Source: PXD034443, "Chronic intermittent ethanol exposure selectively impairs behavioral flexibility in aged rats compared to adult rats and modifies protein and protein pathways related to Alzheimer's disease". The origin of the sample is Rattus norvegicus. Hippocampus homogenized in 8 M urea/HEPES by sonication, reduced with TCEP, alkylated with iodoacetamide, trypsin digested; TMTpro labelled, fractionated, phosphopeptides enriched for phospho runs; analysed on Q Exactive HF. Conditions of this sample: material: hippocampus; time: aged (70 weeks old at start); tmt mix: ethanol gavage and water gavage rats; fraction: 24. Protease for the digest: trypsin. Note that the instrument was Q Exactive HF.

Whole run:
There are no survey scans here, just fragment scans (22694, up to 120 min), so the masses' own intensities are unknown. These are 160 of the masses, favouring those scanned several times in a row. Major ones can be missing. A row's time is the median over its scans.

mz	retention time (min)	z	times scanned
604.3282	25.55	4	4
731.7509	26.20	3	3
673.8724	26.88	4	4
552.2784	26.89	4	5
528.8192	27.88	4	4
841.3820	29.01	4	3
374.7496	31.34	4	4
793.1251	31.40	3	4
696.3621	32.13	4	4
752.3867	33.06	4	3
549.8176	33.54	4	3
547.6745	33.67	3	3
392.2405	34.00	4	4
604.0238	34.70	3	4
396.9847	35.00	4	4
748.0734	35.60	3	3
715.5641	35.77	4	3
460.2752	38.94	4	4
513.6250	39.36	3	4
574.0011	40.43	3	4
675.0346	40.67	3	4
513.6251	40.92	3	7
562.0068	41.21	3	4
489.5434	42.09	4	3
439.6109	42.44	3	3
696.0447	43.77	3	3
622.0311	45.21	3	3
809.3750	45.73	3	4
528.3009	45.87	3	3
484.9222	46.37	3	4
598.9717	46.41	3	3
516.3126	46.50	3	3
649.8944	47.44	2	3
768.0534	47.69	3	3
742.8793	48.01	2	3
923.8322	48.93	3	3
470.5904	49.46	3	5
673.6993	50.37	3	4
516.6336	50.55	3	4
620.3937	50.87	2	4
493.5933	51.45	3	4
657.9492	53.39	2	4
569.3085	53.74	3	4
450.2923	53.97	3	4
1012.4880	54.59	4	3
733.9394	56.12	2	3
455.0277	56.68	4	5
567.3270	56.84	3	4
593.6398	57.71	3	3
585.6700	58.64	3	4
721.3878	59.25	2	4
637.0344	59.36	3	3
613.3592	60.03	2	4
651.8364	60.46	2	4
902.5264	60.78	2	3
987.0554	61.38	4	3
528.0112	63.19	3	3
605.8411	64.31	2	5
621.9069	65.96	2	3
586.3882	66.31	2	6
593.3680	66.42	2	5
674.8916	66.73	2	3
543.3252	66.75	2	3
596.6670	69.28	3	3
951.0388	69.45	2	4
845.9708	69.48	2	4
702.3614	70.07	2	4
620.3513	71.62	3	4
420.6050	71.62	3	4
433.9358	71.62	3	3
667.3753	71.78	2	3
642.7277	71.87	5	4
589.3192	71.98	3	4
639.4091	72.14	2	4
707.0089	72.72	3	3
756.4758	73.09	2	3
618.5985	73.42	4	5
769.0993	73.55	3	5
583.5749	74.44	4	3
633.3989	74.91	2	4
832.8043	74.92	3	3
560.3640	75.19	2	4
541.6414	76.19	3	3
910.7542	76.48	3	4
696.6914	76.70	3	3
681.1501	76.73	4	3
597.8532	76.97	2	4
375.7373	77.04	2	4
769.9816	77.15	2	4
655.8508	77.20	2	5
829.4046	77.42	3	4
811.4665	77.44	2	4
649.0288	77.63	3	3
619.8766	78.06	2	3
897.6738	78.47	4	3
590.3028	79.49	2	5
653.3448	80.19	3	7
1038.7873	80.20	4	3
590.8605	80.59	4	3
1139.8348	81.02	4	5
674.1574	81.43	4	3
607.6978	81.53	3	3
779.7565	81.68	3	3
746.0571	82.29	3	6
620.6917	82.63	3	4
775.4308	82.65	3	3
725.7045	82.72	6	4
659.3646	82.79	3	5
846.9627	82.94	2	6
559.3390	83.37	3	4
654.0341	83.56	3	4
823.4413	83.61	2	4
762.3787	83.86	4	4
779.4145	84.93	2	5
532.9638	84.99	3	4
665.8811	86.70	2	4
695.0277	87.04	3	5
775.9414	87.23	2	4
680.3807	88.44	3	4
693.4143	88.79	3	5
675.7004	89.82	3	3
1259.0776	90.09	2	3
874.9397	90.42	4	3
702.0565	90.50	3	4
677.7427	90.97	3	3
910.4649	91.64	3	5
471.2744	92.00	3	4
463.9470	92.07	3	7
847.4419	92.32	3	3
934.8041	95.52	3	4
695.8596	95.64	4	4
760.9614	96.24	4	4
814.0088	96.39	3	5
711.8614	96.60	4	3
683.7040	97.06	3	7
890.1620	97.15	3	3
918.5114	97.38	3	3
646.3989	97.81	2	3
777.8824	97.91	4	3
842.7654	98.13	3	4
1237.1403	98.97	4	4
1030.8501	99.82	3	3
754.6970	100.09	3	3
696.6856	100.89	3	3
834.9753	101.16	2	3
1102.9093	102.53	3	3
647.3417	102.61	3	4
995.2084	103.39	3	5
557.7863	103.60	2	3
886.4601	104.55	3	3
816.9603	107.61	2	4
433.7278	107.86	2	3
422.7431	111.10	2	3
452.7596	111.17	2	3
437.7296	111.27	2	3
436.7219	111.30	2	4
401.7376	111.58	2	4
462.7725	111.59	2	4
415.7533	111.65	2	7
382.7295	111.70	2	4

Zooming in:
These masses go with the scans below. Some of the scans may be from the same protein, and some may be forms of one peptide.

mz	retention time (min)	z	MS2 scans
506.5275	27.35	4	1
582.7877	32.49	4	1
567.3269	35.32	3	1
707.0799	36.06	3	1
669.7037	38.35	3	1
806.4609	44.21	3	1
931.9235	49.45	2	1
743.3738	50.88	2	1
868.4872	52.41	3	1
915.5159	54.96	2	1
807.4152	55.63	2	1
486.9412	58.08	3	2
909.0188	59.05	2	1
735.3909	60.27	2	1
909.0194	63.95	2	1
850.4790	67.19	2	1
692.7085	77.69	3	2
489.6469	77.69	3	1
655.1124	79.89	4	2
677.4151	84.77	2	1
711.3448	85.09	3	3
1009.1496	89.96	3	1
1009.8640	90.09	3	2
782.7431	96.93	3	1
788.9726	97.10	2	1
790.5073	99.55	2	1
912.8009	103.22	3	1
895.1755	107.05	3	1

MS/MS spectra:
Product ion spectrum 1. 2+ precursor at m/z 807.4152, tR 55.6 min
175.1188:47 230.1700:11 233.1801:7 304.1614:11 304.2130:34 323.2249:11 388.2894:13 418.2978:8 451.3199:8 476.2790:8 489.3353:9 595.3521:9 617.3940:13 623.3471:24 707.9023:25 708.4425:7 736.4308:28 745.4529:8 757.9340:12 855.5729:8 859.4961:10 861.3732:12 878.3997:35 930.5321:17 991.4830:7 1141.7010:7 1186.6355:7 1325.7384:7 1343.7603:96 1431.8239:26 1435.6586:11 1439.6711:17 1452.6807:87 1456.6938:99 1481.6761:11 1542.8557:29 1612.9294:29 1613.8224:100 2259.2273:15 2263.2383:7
Assignments:
- y1, 175.1188
- y2, 304.1614
- y7, 878.3997
- y8, 991.4830
- b2, 476.2790
- b3, 623.3471
- b4, 736.4308
- y7-NH3, 861.3732
- a3, 595.3521
- prec, 1613.8224
Peptide matches:
1) [TMTpro]-GNFIPYANEER - near certain, 99%

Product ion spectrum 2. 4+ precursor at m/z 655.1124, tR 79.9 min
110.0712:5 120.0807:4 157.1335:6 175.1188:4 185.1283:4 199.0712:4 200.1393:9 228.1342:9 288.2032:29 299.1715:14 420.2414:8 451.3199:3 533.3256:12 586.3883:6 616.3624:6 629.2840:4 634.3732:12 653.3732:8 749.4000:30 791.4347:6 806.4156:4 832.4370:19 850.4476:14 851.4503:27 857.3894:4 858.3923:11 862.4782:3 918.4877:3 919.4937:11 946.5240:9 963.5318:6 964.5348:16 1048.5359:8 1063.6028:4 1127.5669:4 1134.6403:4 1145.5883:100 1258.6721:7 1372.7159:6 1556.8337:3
Assignments:
- y1, 175.1188
- y2, 288.2032
- y5, 653.3732
- y8, 918.4877
- b1, 420.2414
- b2, 533.3256
- b3, 634.3732
- b4, 749.4000
- b5, 850.4476
- b6, 963.5318
- y10-NH3, 1127.5669
- b3-H2O, 616.3624
- b5-H2O, 832.4370
- internal AIN, 299.1715
- imm. H, 110.0712
Peptide matches:
1) [TMTpro]-DITDTLVAINIPEGAHHLDLR - near certain, 99%

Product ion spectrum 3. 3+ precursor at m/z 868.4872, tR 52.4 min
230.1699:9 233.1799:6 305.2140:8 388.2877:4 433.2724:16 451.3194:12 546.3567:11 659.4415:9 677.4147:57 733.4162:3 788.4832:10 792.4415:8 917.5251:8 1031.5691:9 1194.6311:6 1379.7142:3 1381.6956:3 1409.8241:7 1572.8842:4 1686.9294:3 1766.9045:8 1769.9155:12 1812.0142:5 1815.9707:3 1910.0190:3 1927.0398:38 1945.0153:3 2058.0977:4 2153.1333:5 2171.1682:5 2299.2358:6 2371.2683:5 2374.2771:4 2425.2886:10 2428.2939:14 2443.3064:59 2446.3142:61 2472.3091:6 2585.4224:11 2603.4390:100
Assignments:
- y1, 451.3194
- y3, 677.4147
- y4, 792.4415
- y7, 1409.8241
- y8, 1572.8842
- y9, 1686.9294
- y10, 1815.9707
- y11, 1945.0153
- y12, 2058.0977
- y13, 2171.1682
- b1, 433.2724
- b2, 546.3567
- b3, 659.4415
- b4, 788.4832
- b5, 917.5251
- b6, 1031.5691
- b7, 1194.6311
- b9, 1379.7142
- b10, 1812.0142
- b11, 1927.0398
- b13, 2153.1333
- b11-NH3, 1910.0190
- prec, 2603.4390
- internal GQK[TMTpro]D, 733.4162
- intact tag, 305.2140
Peptide matches:
1) [TMTpro]-QILEENYGQK[TMTpro]DPEK[TMTpro] - near certain, 99%

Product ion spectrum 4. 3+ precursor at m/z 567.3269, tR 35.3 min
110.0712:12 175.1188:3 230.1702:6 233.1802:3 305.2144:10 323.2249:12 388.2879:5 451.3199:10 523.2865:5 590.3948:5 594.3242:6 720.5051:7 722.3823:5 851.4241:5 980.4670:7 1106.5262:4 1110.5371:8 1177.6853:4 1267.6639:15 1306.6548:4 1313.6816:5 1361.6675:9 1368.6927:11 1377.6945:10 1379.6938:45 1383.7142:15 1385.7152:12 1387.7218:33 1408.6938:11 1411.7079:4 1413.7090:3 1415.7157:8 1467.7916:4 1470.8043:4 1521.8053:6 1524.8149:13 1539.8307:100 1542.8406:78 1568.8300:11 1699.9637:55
Assignments:
- y1, 451.3199
- y3, 720.5051
- y7, 1177.6853
- b2, 523.2865
- b3, 594.3242
- b4, 722.3823
- b5, 851.4241
- b6, 980.4670
- y2-NH3, 590.3948
- prec, 1699.9637
- intact tag, 305.2144
Peptide matches:
1) [TMTpro]-SMAQEEIRK[TMTpro] - very likely, 90%

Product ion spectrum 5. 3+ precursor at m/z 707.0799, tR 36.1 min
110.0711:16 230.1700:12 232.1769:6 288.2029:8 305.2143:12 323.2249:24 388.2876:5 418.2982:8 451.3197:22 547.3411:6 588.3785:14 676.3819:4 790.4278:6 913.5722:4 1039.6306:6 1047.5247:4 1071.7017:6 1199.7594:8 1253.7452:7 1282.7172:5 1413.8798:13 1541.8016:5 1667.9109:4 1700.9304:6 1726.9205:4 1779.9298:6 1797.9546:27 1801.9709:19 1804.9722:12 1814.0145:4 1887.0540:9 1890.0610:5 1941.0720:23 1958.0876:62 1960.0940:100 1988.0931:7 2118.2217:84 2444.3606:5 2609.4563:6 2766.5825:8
Assignments:
- y1, 451.3197
- y4, 1071.7017
- y6, 1199.7594
- y10, 1700.9304
- b1, 418.2982
- b2, 547.3411
- b3, 676.3819
- b4, 790.4278
- b7, 1047.5247
- b10, 1667.9109
- prec, 2118.2217
- intact tag, 305.2143
Peptide matches:
1) [TMTpro]-LEENEGASTK[TMTpro]K[TMTpro] at M+1 - very likely, 90%

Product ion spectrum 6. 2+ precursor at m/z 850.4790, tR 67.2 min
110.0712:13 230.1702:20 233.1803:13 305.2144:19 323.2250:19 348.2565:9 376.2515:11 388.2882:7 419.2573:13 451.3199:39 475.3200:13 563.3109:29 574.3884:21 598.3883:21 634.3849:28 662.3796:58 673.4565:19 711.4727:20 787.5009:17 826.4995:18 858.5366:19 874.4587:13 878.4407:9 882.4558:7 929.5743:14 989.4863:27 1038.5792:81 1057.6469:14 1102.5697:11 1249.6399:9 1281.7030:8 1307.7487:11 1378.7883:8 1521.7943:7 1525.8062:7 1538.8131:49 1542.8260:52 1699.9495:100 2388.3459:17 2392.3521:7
Assignments:
- y1, 451.3199
- y2, 598.3883
- y3, 711.4727
- y4, 826.4995
- y6, 1038.5792
- y9, 1281.7030
- b1, 419.2573
- b3, 563.3109
- b4, 662.3796
- b6, 874.4587
- b7, 989.4863
- b8, 1102.5697
- b9, 1249.6399
- a4, 634.3849
- prec, 1699.9495
- intact tag, 305.2144
Peptide matches:
1) [TMTpro]-NSGVPDDIFK[TMTpro] - near certain, 99%

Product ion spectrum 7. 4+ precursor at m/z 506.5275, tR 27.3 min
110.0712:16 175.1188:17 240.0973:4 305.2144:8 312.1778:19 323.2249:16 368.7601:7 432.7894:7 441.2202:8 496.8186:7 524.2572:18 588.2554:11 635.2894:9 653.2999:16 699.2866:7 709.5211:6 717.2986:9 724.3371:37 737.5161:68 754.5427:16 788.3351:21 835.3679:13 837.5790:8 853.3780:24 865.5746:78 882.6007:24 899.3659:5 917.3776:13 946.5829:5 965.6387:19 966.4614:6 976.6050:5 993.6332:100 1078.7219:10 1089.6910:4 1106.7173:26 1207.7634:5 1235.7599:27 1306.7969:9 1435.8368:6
Assignments:
- y1, 175.1188
- y2, 312.1778
- y3, 441.2202
- y4, 588.2554
- y5, 717.2986
- y6, 788.3351
- y7, 917.3776
- b1, 737.5161
- b2, 865.5746
- b3, 993.6332
- b4, 1106.7173
- b5, 1235.7599
- b6, 1306.7969
- b7, 1435.8368
- y4-CH4SO, 524.2572
- y5-CH4SO, 653.2999
- y5-H2O, 699.2866
- y6-CH4SO, 724.3371
- y7-CH4SO, 853.3780
- y7-H2O, 899.3659
- y8-CH4SO, 966.4614
- b3-NH3, 976.6050
- b4-NH3, 1089.6910
- a1, 709.5211
- a2, 837.5790
- a3, 965.6387
- a4, 1078.7219
- a5, 1207.7634
- imm. H, 110.0712
- intact tag, 305.2144
Peptide matches:
1) [TMTpro]-K[TMTpro]QQLEAEM[Oxidation]EHR - near certain, 99%

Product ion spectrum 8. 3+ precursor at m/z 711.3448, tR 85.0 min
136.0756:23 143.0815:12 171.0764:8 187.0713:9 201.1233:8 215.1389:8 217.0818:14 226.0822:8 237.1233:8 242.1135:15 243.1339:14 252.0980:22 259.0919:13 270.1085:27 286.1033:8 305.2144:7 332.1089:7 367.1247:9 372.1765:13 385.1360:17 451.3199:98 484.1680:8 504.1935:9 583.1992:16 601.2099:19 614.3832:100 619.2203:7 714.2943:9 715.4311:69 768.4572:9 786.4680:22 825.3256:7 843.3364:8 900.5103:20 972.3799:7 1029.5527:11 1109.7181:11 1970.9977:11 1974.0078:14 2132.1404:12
Assignments:
- y1, 451.3199
- y2, 614.3832
- y3, 715.4311
- y4, 786.4680
- y5, 900.5103
- y6, 1029.5527
- b2, 187.0713
- b5, 504.1935
- b6, 619.2203
- y4-H2O, 768.4572
- b3-H2O, 270.1085
- b4-H2O, 385.1360
- b6-H2O, 601.2099
- b7-H2O, 714.2943
- b8-H2O, 843.3364
- b9-H2O, 972.3799
- internal IE-CO, 215.1389
- internal TD, 217.0818
- internal IE, 243.1339
- internal EE, 259.0919
- internal DTD, 332.1089
- internal IEE, 372.1765
- imm. Y, 136.0756
- intact tag, 305.2144
Peptide matches:
1) [Acetyl]-GSTDTDIEELENATYK[TMTpro] - near certain, 99%

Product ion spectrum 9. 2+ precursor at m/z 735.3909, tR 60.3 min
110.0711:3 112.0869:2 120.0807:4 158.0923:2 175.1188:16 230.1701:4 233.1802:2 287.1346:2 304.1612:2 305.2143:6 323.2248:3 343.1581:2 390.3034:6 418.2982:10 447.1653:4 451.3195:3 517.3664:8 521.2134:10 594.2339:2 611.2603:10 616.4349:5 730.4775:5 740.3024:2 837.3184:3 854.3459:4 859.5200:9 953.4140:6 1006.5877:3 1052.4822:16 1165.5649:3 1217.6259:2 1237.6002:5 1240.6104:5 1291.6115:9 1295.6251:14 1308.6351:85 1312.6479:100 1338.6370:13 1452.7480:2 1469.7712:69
Assignments:
- y1, 175.1188
- y2, 304.1612
- y4, 611.2603
- y5, 740.3024
- y6, 854.3459
- y7, 953.4140
- y8, 1052.4822
- b1, 418.2982
- b2, 517.3664
- b3, 616.4349
- b4, 730.4775
- b5, 859.5200
- b6, 1006.5877
- y1-NH3, 158.0923
- y2-NH3, 287.1346
- y3-NH3, 447.1653
- y4-NH3, 594.2339
- y6-NH3, 837.3184
- a1, 390.3034
- prec, 1469.7712
- internal VNE, 343.1581
- imm. R-NH3, 112.0869
- imm. F, 120.0807
- intact tag, 305.2143
Peptide matches:
1) [TMTpro]-IVVNEFC[Carbamidomethyl]ER - near certain, 99%

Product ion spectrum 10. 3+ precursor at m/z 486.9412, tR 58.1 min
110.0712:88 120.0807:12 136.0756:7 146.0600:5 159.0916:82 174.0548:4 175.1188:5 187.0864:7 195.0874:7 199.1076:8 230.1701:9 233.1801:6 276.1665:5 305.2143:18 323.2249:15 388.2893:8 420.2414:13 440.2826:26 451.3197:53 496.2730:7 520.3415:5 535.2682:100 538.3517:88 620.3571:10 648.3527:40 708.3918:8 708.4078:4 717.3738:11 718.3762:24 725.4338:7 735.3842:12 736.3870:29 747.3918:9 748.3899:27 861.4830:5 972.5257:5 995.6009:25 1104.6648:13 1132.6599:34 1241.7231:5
Assignments:
- y1, 451.3197
- y2, 538.3517
- b1, 420.2414
- b2, 535.2682
- b3, 648.3527
- b4, 735.3842
- y2-H2O, 520.3415
- b4-H2O, 717.3738
- a3, 620.3571
- imm. W, 159.0916
- intact tag, 305.2143
Peptide matches:
1) [TMTpro]-DDLSWSK[TMTpro] - near certain, 99%

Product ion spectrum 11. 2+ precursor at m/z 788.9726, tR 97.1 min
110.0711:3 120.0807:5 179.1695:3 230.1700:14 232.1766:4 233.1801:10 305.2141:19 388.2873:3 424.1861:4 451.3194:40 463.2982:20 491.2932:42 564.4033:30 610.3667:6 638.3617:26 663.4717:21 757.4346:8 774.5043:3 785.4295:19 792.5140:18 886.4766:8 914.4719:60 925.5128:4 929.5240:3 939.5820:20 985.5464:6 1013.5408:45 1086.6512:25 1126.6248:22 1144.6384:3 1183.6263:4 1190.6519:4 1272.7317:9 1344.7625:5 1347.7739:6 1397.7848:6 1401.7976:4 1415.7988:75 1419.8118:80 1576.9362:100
Assignments:
- y1, 451.3194
- y2, 564.4033
- y3, 663.4717
- y4, 792.5140
- y5, 939.5820
- y6, 1086.6512
- b1, 491.2932
- b2, 638.3617
- b3, 785.4295
- b4, 914.4719
- b5, 1013.5408
- b6, 1126.6248
- y4-H2O, 774.5043
- a1, 463.2982
- a2, 610.3667
- a3, 757.4346
- a4, 886.4766
- a5, 985.5464
- prec, 1576.9362
- internal FFE, 424.1861
- imm. F, 120.0807
- intact tag, 305.2141
Peptide matches:
1) [TMTpro]-WFFEVLK[TMTpro] - near certain, 99%

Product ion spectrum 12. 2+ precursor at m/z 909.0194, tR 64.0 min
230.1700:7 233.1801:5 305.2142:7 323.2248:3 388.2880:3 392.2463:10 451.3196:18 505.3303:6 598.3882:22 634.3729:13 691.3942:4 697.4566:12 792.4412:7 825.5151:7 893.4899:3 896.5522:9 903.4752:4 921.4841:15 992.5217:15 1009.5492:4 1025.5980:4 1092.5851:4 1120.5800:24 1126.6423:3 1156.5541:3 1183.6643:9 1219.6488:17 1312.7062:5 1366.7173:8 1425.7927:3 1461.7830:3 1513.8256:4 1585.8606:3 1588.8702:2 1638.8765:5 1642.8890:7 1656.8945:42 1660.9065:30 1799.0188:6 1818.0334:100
Assignments:
- y1, 451.3196
- y2, 598.3882
- y3, 697.4566
- y4, 825.5151
- y5, 896.5522
- y6, 1025.5980
- y7, 1126.6423
- y8, 1183.6643
- y9, 1312.7062
- y10, 1425.7927
- b1, 392.2463
- b2, 505.3303
- b3, 634.3729
- b4, 691.3942
- b5, 792.4412
- b6, 921.4841
- b7, 992.5217
- b8, 1120.5800
- b9, 1219.6488
- b10, 1366.7173
- b6-H2O, 903.4752
- a6, 893.4899
- a8, 1092.5851
- intact tag, 305.2142
Peptide matches:
1) [TMTpro]-SLEGTEAQVFK[TMTpro] - near certain, 99%

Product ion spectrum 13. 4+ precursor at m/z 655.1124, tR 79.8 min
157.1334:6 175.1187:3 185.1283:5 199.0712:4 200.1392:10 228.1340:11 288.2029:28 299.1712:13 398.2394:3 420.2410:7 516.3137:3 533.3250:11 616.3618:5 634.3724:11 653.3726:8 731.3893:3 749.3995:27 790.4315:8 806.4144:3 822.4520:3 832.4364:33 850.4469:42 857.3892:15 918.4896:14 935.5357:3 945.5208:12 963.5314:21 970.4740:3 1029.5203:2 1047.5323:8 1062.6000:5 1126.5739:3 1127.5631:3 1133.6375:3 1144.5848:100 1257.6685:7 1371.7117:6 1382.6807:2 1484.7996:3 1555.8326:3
Same precursor as scan 2 and at about the same time. The peaks in common include scan 2's b3, b4, b5, b6, y1, y2, y5 and y8.
Assignments:
- y1, 175.1187
- y2, 288.2029
- y4, 516.3137
- y5, 653.3726
- y6, 790.4315
- y8, 918.4896
- y9, 1047.5323
- y10, 1144.5848
- y11, 1257.6685
- y12, 1371.7117
- y13, 1484.7996
- y14, 1555.8326
- b1, 420.2410
- b2, 533.3250
- b3, 634.3724
- b4, 749.3995
- b5, 850.4469
- b6, 963.5314
- b7, 1062.6000
- b8, 1133.6375
- y9-H2O, 1029.5203
- y10-H2O, 1126.5739
- y10-NH3, 1127.5631
- b3-H2O, 616.3618
- b4-H2O, 731.3893
- b5-H2O, 832.4364
- b6-H2O, 945.5208
- a5, 822.4520
- a6, 935.5357
- internal AI-CO, 157.1334
- internal AI, 185.1283
- internal IN-CO, 200.1392
- internal IN, 228.1340
- internal AIN, 299.1712
- internal VAIN, 398.2394
Peptide matches:
1) [TMTpro]-DITDTLVAINIPEGAHHLDLR - near certain, 99%

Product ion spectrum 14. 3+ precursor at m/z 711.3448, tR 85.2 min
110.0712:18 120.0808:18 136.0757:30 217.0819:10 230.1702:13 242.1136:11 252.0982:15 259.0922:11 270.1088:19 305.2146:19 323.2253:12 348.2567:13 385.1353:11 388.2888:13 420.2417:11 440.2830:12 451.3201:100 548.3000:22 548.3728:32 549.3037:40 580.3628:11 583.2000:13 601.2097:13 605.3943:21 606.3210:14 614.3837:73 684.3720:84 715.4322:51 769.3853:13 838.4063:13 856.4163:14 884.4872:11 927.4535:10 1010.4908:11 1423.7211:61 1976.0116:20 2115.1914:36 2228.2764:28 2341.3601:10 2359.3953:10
Same precursor as scan 8 and at about the same time. The peaks in common include that scan's y1, y2 and y3.
Assignments:
- y1, 451.3201
- y2, 614.3837
- y3, 715.4322
- b3-H2O, 270.1088
- b4-H2O, 385.1353
- b6-H2O, 601.2097
- imm. Y, 136.0757
- intact tag, 305.2146
Peptide matches:
1) [Acetyl]-GSTDTDIEELENATYK[TMTpro] - toss-up, 60%

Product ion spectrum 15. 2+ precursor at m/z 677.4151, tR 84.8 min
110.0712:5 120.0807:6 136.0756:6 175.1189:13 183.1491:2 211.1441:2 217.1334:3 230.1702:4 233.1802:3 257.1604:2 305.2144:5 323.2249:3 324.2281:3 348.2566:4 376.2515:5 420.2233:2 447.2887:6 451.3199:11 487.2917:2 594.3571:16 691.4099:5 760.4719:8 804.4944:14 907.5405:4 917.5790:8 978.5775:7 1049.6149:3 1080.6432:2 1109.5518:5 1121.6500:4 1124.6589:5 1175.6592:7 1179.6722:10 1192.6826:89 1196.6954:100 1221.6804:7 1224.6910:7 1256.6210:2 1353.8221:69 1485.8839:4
Assignments:
- y1, 175.1189
- y6, 760.4719
- y7, 907.5405
- y8, 978.5775
- b1, 376.2515
- b2, 447.2887
- b3, 594.3571
- b4, 691.4099
- b5, 804.4944
- b6, 917.5790
- b7, 1080.6432
- y2-NH3, 257.1604
- y3-NH3, 420.2233
- a1, 348.2566
- prec, 1353.8221
- internal PLL, 324.2281
- internal PLLY, 487.2917
- imm. F, 120.0807
- imm. Y, 136.0756
- intact tag, 305.2144
Peptide matches:
1) [TMTpro]-AAFPLLYVR - near certain, 99%

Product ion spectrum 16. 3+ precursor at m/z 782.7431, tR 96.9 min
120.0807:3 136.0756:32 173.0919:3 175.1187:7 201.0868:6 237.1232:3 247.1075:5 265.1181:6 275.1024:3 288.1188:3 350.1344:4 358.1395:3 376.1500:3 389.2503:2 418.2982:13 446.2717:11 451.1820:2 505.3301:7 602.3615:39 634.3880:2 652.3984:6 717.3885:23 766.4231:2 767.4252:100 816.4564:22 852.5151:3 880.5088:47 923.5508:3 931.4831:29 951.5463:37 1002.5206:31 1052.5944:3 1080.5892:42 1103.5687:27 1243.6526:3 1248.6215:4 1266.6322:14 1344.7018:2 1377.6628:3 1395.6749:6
Assignments:
- y1, 175.1187
- y3, 389.2503
- y4, 446.2717
- y6, 602.3615
- y7, 717.3885
- y8, 816.4564
- y9, 931.4831
- y10, 1002.5206
- y11, 1103.5687
- y12, 1266.6322
- y13, 1395.6749
- b1, 418.2982
- b2, 505.3301
- b3, 652.3984
- b4, 767.4252
- b5, 880.5088
- b6, 951.5463
- b7, 1080.5892
- b8, 1243.6526
- b9, 1344.7018
- y12-H2O, 1248.6215
- y13-H2O, 1377.6628
- b3-H2O, 634.3880
- a5, 852.5151
- a6, 923.5508
- a7, 1052.5944
- internal TA, 173.0919
- internal AE, 201.0868
- internal YT-CO, 237.1232
- internal YT-H2O, 247.1075
- internal YT, 265.1181
- internal TAD, 288.1188
- internal SFD, 350.1344
- internal YTAD, 451.1820
- imm. F, 120.0807
- imm. Y, 136.0756
Peptide matches:
1) [TMTpro]-ISFDLAEYTADVDGVGTLR - near certain, 99%

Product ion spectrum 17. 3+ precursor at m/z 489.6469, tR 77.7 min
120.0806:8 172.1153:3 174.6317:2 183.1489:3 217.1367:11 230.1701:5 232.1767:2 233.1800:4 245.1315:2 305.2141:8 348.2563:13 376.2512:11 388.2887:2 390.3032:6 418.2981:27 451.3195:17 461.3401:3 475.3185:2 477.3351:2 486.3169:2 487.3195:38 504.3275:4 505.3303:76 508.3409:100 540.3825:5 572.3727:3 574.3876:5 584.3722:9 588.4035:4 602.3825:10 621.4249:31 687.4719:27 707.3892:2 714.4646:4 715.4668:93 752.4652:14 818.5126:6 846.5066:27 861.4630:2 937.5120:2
Assignments:
- y1, 451.3195
- y2, 508.3409
- y3, 621.4249
- y4, 752.4652
- b1, 418.2981
- b2, 505.3303
- b3, 602.3825
- b4, 715.4668
- b5, 846.5066
- b2-H2O, 487.3195
- b3-H2O, 584.3722
- a1, 390.3032
- a2, 477.3351
- a3, 574.3876
- a4, 687.4719
- a5, 818.5126
- internal IM-CO, 217.1367
- internal IM, 245.1315
- intact tag, 305.2141
Peptide matches:
1) [TMTpro]-LSPIMLGK[TMTpro] - near certain, 99%

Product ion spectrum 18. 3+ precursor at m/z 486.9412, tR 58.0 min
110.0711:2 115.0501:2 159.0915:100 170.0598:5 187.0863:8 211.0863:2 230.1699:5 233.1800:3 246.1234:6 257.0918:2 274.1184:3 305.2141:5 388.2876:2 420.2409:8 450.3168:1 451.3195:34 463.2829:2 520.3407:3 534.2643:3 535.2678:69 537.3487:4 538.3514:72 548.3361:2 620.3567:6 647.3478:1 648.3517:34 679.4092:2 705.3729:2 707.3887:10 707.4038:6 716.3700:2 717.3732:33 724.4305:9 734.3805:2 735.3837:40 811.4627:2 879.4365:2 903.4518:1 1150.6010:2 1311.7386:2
The same precursor as scan 10 and at about the same time. Recurring here: that scan's b1, b2, b3, b4, y1 and y2.
Assignments:
- y1, 451.3195
- y2, 538.3514
- y3, 724.4305
- y4, 811.4627
- b1, 420.2409
- b2, 535.2678
- b3, 648.3517
- b4, 735.3837
- y2-H2O, 520.3407
- y3-NH3, 707.4038
- b4-H2O, 717.3732
- b5-H2O, 903.4518
- a3, 620.3567
- a4, 707.3887
- internal SW-CO, 246.1234
- internal SW, 274.1184
- imm. W, 159.0915
- intact tag, 305.2141
Peptide matches:
1) [TMTpro]-DDLSWSK[TMTpro] - near certain, 99%

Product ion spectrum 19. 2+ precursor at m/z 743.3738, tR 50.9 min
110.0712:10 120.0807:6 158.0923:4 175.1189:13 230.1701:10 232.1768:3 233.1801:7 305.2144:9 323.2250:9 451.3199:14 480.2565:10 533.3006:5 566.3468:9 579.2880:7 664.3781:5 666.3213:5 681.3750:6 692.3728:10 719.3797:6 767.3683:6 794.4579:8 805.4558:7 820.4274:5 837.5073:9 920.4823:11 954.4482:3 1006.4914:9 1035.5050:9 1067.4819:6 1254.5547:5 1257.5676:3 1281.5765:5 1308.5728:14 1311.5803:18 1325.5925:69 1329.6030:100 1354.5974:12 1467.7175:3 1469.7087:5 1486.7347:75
Assignments:
- y1, 175.1189
- y4, 480.2565
- y6, 666.3213
- y7, 767.3683
- y9, 1067.4819
- b2, 533.3006
- b3, 719.3797
- b4, 820.4274
- b6, 1006.4914
- y1-NH3, 158.0923
- imm. F, 120.0807
- intact tag, 305.2144
Peptide matches:
1) [TMTpro]-NNWTGEFSAR - very likely, 90%

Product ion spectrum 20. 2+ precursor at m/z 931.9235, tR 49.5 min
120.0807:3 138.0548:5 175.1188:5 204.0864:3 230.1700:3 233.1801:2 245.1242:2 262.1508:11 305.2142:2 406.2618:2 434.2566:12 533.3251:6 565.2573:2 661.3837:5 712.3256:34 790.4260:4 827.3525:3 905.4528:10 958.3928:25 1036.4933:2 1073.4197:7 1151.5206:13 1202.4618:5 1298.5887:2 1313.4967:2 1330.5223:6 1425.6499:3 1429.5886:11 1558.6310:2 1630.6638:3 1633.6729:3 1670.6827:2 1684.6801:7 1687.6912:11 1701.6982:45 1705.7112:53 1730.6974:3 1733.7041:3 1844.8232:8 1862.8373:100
Assignments:
- y1, 175.1188
- y2, 262.1508
- y5, 565.2573
- y6, 712.3256
- y7, 827.3525
- y8, 958.3928
- y9, 1073.4197
- y10, 1202.4618
- y11, 1330.5223
- y12, 1429.5886
- b1, 434.2566
- b2, 533.3251
- b3, 661.3837
- b4, 790.4260
- b5, 905.4528
- b6, 1036.4933
- b7, 1151.5206
- b8, 1298.5887
- y2-NH3, 245.1242
- y11-NH3, 1313.4967
- a1, 406.2618
- prec, 1862.8373
- imm. F, 120.0807
- intact tag, 305.2142
Peptide matches:
1) [TMTpro]-EVQEDMDFSSESR - near certain, 99%

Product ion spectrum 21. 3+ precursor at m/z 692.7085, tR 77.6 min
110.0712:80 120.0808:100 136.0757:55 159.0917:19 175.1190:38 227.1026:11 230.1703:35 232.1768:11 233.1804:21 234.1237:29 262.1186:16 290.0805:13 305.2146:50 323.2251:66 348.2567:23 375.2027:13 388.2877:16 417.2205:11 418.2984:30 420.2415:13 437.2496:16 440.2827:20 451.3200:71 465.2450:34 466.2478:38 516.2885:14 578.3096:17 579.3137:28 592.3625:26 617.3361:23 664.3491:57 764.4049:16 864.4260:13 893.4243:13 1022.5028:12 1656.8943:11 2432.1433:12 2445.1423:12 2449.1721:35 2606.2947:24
Assignments:
- y1, 451.3200
- y12, 1656.8943
- b1, 420.2415
- b5, 864.4260
- imm. F, 120.0808
- intact tag, 305.2146
Peptide matches:
1) [TMTpro]-DEIDSFLQSTGQK[TMTpro] - very likely, 90%

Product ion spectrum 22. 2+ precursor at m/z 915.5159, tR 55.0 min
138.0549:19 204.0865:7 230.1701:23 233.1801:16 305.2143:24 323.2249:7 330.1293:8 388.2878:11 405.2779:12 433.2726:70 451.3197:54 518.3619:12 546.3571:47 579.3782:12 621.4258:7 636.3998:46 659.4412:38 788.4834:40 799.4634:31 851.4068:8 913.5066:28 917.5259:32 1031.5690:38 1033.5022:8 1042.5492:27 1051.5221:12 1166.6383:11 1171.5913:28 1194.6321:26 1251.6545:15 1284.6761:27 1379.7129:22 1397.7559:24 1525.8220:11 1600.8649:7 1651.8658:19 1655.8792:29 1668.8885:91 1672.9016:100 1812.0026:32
Against scan 3, this peptide measures about 773.42 Da lighter. The peaks in common include scan 3's b2, b3, b4, b5, b6, b7, b9 and y1. Moved by the same mass: that scan's y7 to 636.3998 (y3 here), y8 to 799.4634 (y4 here), y9 to 913.5066 (y5 here), y10 to 1042.5492 (y6 here), y11 to 1171.5913 (y7 here).
Assignments:
- y1, 451.3197
- y2, 579.3782
- y3, 636.3998
- y4, 799.4634
- y5, 913.5066
- y6, 1042.5492
- y7, 1171.5913
- y8, 1284.6761
- y9, 1397.7559
- b1, 433.2726
- b2, 546.3571
- b3, 659.4412
- b4, 788.4834
- b5, 917.5259
- b6, 1031.5690
- b7, 1194.6321
- b8, 1251.6545
- b9, 1379.7129
- a1, 405.2779
- a2, 518.3619
- a7, 1166.6383
- intact tag, 305.2143
Peptide matches:
1) [TMTpro]-QILEENYGQK[TMTpro] - near certain, 99%

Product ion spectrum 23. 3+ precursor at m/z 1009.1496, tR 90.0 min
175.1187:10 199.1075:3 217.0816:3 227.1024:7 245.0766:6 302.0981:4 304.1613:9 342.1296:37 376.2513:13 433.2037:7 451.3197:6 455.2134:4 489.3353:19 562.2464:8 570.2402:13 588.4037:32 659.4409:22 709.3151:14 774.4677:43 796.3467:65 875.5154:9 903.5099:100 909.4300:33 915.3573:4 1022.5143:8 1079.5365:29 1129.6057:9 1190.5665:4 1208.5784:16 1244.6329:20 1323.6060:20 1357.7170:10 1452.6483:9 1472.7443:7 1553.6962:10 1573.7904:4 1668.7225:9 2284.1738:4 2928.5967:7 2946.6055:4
Assignments:
- y1, 175.1187
- y2, 304.1613
- y3, 433.2037
- y4, 562.2464
- y5, 709.3151
- y6, 796.3467
- y7, 909.4300
- y8, 1022.5143
- y9, 1079.5365
- y10, 1208.5784
- y11, 1323.6060
- y12, 1452.6483
- y13, 1553.6962
- y14, 1668.7225
- b1, 376.2513
- b2, 489.3353
- b3, 588.4037
- b4, 659.4409
- b5, 774.4677
- b6, 903.5099
- b8, 1129.6057
- b9, 1244.6329
- b10, 1357.7170
- b11, 1472.7443
- b12, 1573.7904
- y10-H2O, 1190.5665
- a6, 875.5154
- internal EP-CO, 199.1075
- internal DT, 217.0816
- internal EP, 227.1024
- internal DE, 245.0766
- internal DEG, 302.0981
- internal DEP, 342.1296
- internal PEDL, 455.2134
- internal PEDLD, 570.2402
Peptide matches:
1) [TMTpro]-ALVADEPEDLDTEDEGLISFEEER - near certain, 99%

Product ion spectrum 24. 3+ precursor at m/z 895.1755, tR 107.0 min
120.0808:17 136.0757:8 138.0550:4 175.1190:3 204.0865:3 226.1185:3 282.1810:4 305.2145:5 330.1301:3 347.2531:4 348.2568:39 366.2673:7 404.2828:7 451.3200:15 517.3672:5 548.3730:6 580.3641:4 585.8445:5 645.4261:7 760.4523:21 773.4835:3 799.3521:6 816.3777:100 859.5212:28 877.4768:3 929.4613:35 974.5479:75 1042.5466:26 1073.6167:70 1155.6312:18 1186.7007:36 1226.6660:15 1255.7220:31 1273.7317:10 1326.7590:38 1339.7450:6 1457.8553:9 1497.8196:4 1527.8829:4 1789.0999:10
Assignments:
- y1, 175.1190
- y8, 816.3777
- y9, 929.4613
- y10, 1042.5466
- y11, 1155.6312
- y12, 1226.6660
- y13, 1339.7450
- y15, 1497.8196
- b1, 404.2828
- b2, 517.3672
- b3, 645.4261
- b4, 760.4523
- b5, 859.5212
- b6, 974.5479
- b7, 1073.6167
- b8, 1186.7007
- b9, 1273.7317
- b11, 1457.8553
- y8-NH3, 799.3521
- b9-H2O, 1255.7220
- b10-H2O, 1326.7590
- internal PQ, 226.1185
- internal DVD, 330.1301
- intact tag, 305.2145
Peptide matches:
1) [TMTpro]-VLQDVDVLSALALLLPQGAC[Carbamidomethyl]AGR - near certain, 99%

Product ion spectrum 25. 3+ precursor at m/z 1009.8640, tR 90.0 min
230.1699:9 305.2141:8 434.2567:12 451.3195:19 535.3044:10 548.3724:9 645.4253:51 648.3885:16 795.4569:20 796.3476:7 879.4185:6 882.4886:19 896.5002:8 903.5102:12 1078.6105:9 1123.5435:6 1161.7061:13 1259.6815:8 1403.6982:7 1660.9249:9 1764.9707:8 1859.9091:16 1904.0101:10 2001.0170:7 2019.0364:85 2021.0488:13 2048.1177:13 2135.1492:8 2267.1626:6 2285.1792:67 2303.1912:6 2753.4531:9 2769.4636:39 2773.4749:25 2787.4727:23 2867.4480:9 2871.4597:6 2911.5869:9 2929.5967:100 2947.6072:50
Assignments:
- y1, 451.3195
- y2, 548.3724
- y3, 645.4253
- y8, 1259.6815
- b1, 434.2567
- b2, 535.3044
- b3, 648.3885
- b4, 795.4569
- b5, 882.4886
- b7, 1078.6105
- y8-H3PO4, 1161.7061
- y13-H3PO4, 1764.9707
- y16-H3PO4, 2048.1177
- y17-H3PO4, 2135.1492
- b18-H3PO4, 2285.1792
- intact tag, 305.2141
Peptide matches:
1) [TMTpro]-ETLFSPVSTEEMLPRPPS[Phospho]PPK[TMTpro] - very likely, 95%

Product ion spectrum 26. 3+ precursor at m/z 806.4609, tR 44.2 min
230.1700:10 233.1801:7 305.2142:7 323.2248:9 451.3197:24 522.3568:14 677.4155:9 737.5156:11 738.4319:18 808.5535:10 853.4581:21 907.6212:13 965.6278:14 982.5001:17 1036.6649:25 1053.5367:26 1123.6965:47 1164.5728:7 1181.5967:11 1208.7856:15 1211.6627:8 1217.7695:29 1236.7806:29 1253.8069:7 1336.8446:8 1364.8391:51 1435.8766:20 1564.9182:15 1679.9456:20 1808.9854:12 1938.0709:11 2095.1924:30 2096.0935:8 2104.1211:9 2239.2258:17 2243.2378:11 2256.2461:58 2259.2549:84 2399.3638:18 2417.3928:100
Assignments:
- y1, 451.3197
- y2, 522.3568
- y4, 738.4319
- y5, 853.4581
- y6, 982.5001
- y7, 1053.5367
- y8, 1181.5967
- b1, 737.5156
- b2, 808.5535
- b3, 907.6212
- b4, 1036.6649
- b5, 1123.6965
- b6, 1236.7806
- b7, 1364.8391
- b8, 1435.8766
- b9, 1564.9182
- b10, 1679.9456
- b11, 1808.9854
- y8-NH3, 1164.5728
- a6, 1208.7856
- a7, 1336.8446
- intact tag, 305.2142
Peptide matches:
1) [TMTpro]-K[TMTpro]AVESIQAEDESAK[TMTpro] - near certain, 99%

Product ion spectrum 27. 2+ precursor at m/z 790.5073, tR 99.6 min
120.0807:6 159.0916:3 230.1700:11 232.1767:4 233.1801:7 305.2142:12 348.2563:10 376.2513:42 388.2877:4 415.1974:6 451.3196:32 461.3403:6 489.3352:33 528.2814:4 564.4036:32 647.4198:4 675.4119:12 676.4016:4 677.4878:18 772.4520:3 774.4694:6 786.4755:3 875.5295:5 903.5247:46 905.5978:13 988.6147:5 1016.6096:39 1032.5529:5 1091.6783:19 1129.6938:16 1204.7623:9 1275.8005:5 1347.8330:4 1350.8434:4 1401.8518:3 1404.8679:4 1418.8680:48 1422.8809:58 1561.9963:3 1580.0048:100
Assignments:
- y1, 451.3196
- y2, 564.4036
- y3, 677.4878
- y5, 905.5978
- y6, 1091.6783
- y7, 1204.7623
- b1, 376.2513
- b2, 489.3352
- b3, 675.4119
- b5, 903.5247
- b6, 1016.6096
- b7, 1129.6938
- a1, 348.2563
- a2, 461.3403
- a3, 647.4198
- a5, 875.5295
- a6, 988.6147
- prec, 1580.0048
- internal IWD, 415.1974
- internal IWDL, 528.2814
- imm. W, 159.0916
- intact tag, 305.2142
Peptide matches:
1) [TMTpro]-AIWDLILK[TMTpro] - near certain, 99%

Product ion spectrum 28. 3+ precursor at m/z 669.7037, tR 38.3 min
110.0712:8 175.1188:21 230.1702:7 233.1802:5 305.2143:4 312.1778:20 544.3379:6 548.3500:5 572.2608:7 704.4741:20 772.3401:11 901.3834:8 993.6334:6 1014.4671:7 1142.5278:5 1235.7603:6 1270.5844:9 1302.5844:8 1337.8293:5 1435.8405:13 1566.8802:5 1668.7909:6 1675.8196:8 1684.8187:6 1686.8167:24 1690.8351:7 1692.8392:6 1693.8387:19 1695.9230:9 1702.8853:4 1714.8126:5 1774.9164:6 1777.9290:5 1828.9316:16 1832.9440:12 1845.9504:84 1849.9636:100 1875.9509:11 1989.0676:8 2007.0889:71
Relative to scan 7, this peptide measures about 15.99 Da lighter. Recurring here: that scan's b3, b5, b7, y1 and y2. Shifted by that mass: that scan's y4 to 572.2608, y6 to 772.3401, y7 to 901.3834.
Assignments:
- y1, 175.1188
- y2, 312.1778
- y4, 572.2608
- y6, 772.3401
- y7, 901.3834
- y8, 1014.4671
- y9, 1142.5278
- y10, 1270.5844
- b3, 993.6334
- b5, 1235.7603
- b7, 1435.8405
- b8, 1566.8802
- b9, 1695.9230
- prec, 2007.0889
- imm. H, 110.0712
- intact tag, 305.2143
Peptide matches:
1) [TMTpro]-K[TMTpro]QQLEAEMEHR - near certain, 99%

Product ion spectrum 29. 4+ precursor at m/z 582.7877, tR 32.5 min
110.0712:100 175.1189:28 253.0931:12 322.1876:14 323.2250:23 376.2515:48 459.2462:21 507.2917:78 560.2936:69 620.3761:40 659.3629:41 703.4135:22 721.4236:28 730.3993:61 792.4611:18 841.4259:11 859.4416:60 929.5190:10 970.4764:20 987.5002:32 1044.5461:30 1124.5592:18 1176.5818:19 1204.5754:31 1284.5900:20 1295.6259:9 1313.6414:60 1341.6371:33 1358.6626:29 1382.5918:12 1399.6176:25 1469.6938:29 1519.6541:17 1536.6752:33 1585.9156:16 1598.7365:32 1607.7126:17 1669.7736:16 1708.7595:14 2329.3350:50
Assignments:
- y1, 175.1189
- y2, 322.1876
- y3, 459.2462
- y4, 560.2936
- y5, 659.3629
- y6, 730.3993
- y7, 859.4416
- y8, 987.5002
- y9, 1124.5592
- y10, 1284.5900
- y11, 1399.6176
- y12, 1536.6752
- y13, 1607.7126
- y14, 1708.7595
- b1, 376.2515
- b2, 507.2917
- b3, 620.3761
- b4, 721.4236
- b5, 792.4611
- b6, 929.5190
- b7, 1044.5461
- b8, 1204.5754
- b9, 1341.6371
- b10, 1469.6938
- b11, 1598.7365
- b12, 1669.7736
- y7-H2O, 841.4259
- y8-NH3, 970.4764
- y11-NH3, 1382.5918
- y12-NH3, 1519.6541
- b4-H2O, 703.4135
- a8, 1176.5818
- a9, 1313.6414
- internal HD, 253.0931
- imm. H, 110.0712
Peptide matches:
1) [TMTpro]-AMLTAHDC[Carbamidomethyl]HQEAVTHFR - near certain, 99%

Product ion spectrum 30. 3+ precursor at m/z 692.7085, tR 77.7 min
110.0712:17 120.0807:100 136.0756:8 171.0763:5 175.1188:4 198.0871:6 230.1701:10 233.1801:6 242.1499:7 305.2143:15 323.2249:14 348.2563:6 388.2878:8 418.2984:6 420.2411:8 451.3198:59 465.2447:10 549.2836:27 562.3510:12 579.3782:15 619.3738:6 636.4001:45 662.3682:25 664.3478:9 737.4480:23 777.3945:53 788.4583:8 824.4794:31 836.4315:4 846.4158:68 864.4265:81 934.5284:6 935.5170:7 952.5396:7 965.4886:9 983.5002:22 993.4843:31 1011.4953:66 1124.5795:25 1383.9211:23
Same precursor as scan 21 and at about the same time. Recurring here: that scan's b1, b5 and y1.
Assignments:
- y1, 451.3198
- y2, 579.3782
- y3, 636.4001
- y4, 737.4480
- y5, 824.4794
- y6, 952.5396
- b1, 420.2411
- b2, 549.2836
- b3, 662.3682
- b4, 777.3945
- b5, 864.4265
- b6, 1011.4953
- b7, 1124.5795
- y2-NH3, 562.3510
- y3-NH3, 619.3738
- y6-H2O, 934.5284
- y6-NH3, 935.5170
- b5-H2O, 846.4158
- b6-H2O, 993.4843
- a5, 836.4315
- a6, 983.5002
- internal LQ, 242.1499
- imm. F, 120.0807
- intact tag, 305.2143
Peptide matches:
1) [TMTpro]-DEIDSFLQSTGQK[TMTpro] - near certain, 99%

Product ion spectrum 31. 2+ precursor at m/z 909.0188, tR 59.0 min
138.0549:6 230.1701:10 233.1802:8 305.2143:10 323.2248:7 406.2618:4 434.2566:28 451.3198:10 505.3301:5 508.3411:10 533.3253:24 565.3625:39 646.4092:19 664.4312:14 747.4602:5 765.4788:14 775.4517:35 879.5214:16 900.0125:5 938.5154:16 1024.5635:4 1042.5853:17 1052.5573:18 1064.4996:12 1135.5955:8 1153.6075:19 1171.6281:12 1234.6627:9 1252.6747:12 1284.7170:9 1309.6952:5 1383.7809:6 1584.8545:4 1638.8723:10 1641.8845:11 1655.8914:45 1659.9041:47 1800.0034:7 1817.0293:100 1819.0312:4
Assignments:
- y1, 451.3198
- y2, 508.3411
- y3, 565.3625
- y4, 664.4312
- y5, 765.4788
- y6, 879.5214
- y7, 1042.5853
- y8, 1171.6281
- y9, 1284.7170
- y10, 1383.7809
- b1, 434.2566
- b2, 533.3253
- b3, 646.4092
- b4, 775.4517
- b5, 938.5154
- b6, 1052.5573
- b7, 1153.6075
- b8, 1252.6747
- b9, 1309.6952
- b7-H2O, 1135.5955
- b8-H2O, 1234.6627
- a1, 406.2618
- a2, 505.3301
- a4, 747.4602
- a6, 1024.5635
- prec-H2O^2+, 900.0125
- prec, 1817.0293
- intact tag, 305.2143
Peptide matches:
1) [TMTpro]-EVLEYNTVGGK[TMTpro] - near certain, 99%

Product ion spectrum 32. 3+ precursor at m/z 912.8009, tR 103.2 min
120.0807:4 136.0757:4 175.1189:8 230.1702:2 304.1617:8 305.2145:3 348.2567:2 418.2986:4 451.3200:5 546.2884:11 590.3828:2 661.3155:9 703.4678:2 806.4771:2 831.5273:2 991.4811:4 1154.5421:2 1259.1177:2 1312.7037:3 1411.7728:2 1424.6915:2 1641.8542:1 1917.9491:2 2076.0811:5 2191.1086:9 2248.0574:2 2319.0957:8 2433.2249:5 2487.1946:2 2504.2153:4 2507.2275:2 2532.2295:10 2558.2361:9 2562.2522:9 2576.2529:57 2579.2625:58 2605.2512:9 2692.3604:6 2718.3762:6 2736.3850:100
Assignments:
- y1, 175.1189
- y2, 304.1617
- y4, 546.2884
- y5, 661.3155
- y12, 1424.6915
- y19, 2248.0574
- y20, 2319.0957
- b1, 418.2986
- b3, 590.3828
- b4, 703.4678
- b5, 831.5273
- b9, 1312.7037
- b10, 1411.7728
- b16, 2076.0811
- b17, 2191.1086
- b19, 2433.2249
- prec, 2736.3850
- imm. F, 120.0807
- intact tag, 305.2145
Peptide matches:
1) [TMTpro]-IATIQQTTEVFTSTLDDLEER with a sodium ion in place of a proton (+21.982 Da); the site is not settled - very likely, 90%

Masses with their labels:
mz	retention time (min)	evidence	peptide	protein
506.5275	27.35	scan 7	[TMTpro]-K[TMTpro]QQLEAEM[Oxidation]EHR	Camsap2
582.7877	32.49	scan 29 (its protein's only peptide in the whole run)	[TMTpro]-AMLTAHDC[Carbamidomethyl]HQEAVTHFR	Lgmn (rests on one peptide)
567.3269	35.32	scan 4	[TMTpro]-SMAQEEIRK[TMTpro]	Abca2
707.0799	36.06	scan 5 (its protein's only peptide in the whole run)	[TMTpro]-LEENEGASTK[TMTpro]K[TMTpro] at M+1	Uba2 (rests on one peptide)
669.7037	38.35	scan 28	[TMTpro]-K[TMTpro]QQLEAEMEHR	Camsap2
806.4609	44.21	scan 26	[TMTpro]-K[TMTpro]AVESIQAEDESAK[TMTpro]	Maea
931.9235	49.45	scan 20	[TMTpro]-EVQEDMDFSSESR	Cyp7b1
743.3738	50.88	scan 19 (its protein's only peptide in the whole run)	[TMTpro]-NNWTGEFSAR	Babam2 (rests on one peptide)
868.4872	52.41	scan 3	[TMTpro]-QILEENYGQK[TMTpro]DPEK[TMTpro]	Fdps
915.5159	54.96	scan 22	[TMTpro]-QILEENYGQK[TMTpro]	Fdps
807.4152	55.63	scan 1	[TMTpro]-GNFIPYANEER	Abca2
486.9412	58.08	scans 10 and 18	[TMTpro]-DDLSWSK[TMTpro]	Gabbr1
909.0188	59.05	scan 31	[TMTpro]-EVLEYNTVGGK[TMTpro]	Fdps
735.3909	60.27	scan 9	[TMTpro]-IVVNEFC[Carbamidomethyl]ER	Slc15a2 (or a close relative)
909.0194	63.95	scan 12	[TMTpro]-SLEGTEAQVFK[TMTpro]	Flii
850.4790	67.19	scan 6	[TMTpro]-NSGVPDDIFK[TMTpro]	Flii
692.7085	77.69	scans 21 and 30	[TMTpro]-DEIDSFLQSTGQK[TMTpro]	Cyp7b1
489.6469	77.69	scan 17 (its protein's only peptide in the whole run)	[TMTpro]-LSPIMLGK[TMTpro]	Desi1 (rests on one peptide)
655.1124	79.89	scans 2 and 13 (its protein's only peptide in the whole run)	[TMTpro]-DITDTLVAINIPEGAHHLDLR	Prcp (rests on one peptide)
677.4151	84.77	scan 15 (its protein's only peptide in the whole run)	[TMTpro]-AAFPLLYVR	Mettl13 (rests on one peptide)
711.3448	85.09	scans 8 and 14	[Acetyl]-GSTDTDIEELENATYK[TMTpro]	Pde1a
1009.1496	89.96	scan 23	[TMTpro]-ALVADEPEDLDTEDEGLISFEEER	Abca2
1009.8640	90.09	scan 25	[TMTpro]-ETLFSPVSTEEMLPRPPS[Phospho]PPK[TMTpro]	Slc15a2
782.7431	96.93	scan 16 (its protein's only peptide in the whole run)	[TMTpro]-ISFDLAEYTADVDGVGTLR	Gmds (rests on one peptide)
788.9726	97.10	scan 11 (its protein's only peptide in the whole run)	[TMTpro]-WFFEVLK[TMTpro]	Tlcd4 (rests on one peptide)
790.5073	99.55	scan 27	[TMTpro]-AIWDLILK[TMTpro]	Abca2
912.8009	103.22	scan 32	[TMTpro]-IATIQQTTEVFTSTLDDLEER with a sodium ion in place of a proton (+21.982 Da); the site is not settled	Gabbr1
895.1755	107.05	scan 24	[TMTpro]-VLQDVDVLSALALLLPQGAC[Carbamidomethyl]AGR	Abca2

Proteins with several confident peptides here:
- Scans 1, 4, 23, 24 and 27: 5 peptides of ATP-binding cassette sub-family A member 2 (Abca2, Q9ESR9). These scans cover residues 332-354, 1093-1101, 1160-1167, 1502-1512 and 2400-2423 of its 2434 residues.
- Scans 3, 22 and 31: 3 peptides of Farnesyl pyrophosphate synthase (Fdps, P05369). These scans cover residues 47-57 and 284-297 of its 353 residues.
- Scans 6 and 12: 2 peptides of Protein flightless-1 homolog (Flii, Q5RKI5). These scans cover residues 93-102 and 822-832 of its 1270 residues.
- Scans 9 and 25: 2 peptides of Solute carrier family 15 member 2 (Slc15a2, Q63424). These scans cover residues 11-31 and 49-57 of its 729 residues. 1 of the peptides could also come from a close relative.
- Scans 10, 18 and 32: 2 peptides of Gamma-aminobutyric acid type B receptor subunit 1 (Gabbr1, Q9Z0U4). These scans cover residues 308-328 and 557-563 of its 960 residues.
- Scans 20, 21 and 30: 2 peptides of 25-hydroxycholesterol 7-alpha-hydroxylase (Cyp7b1, Q63688). These scans cover residues 225-237 and 276-288 of its 414 residues.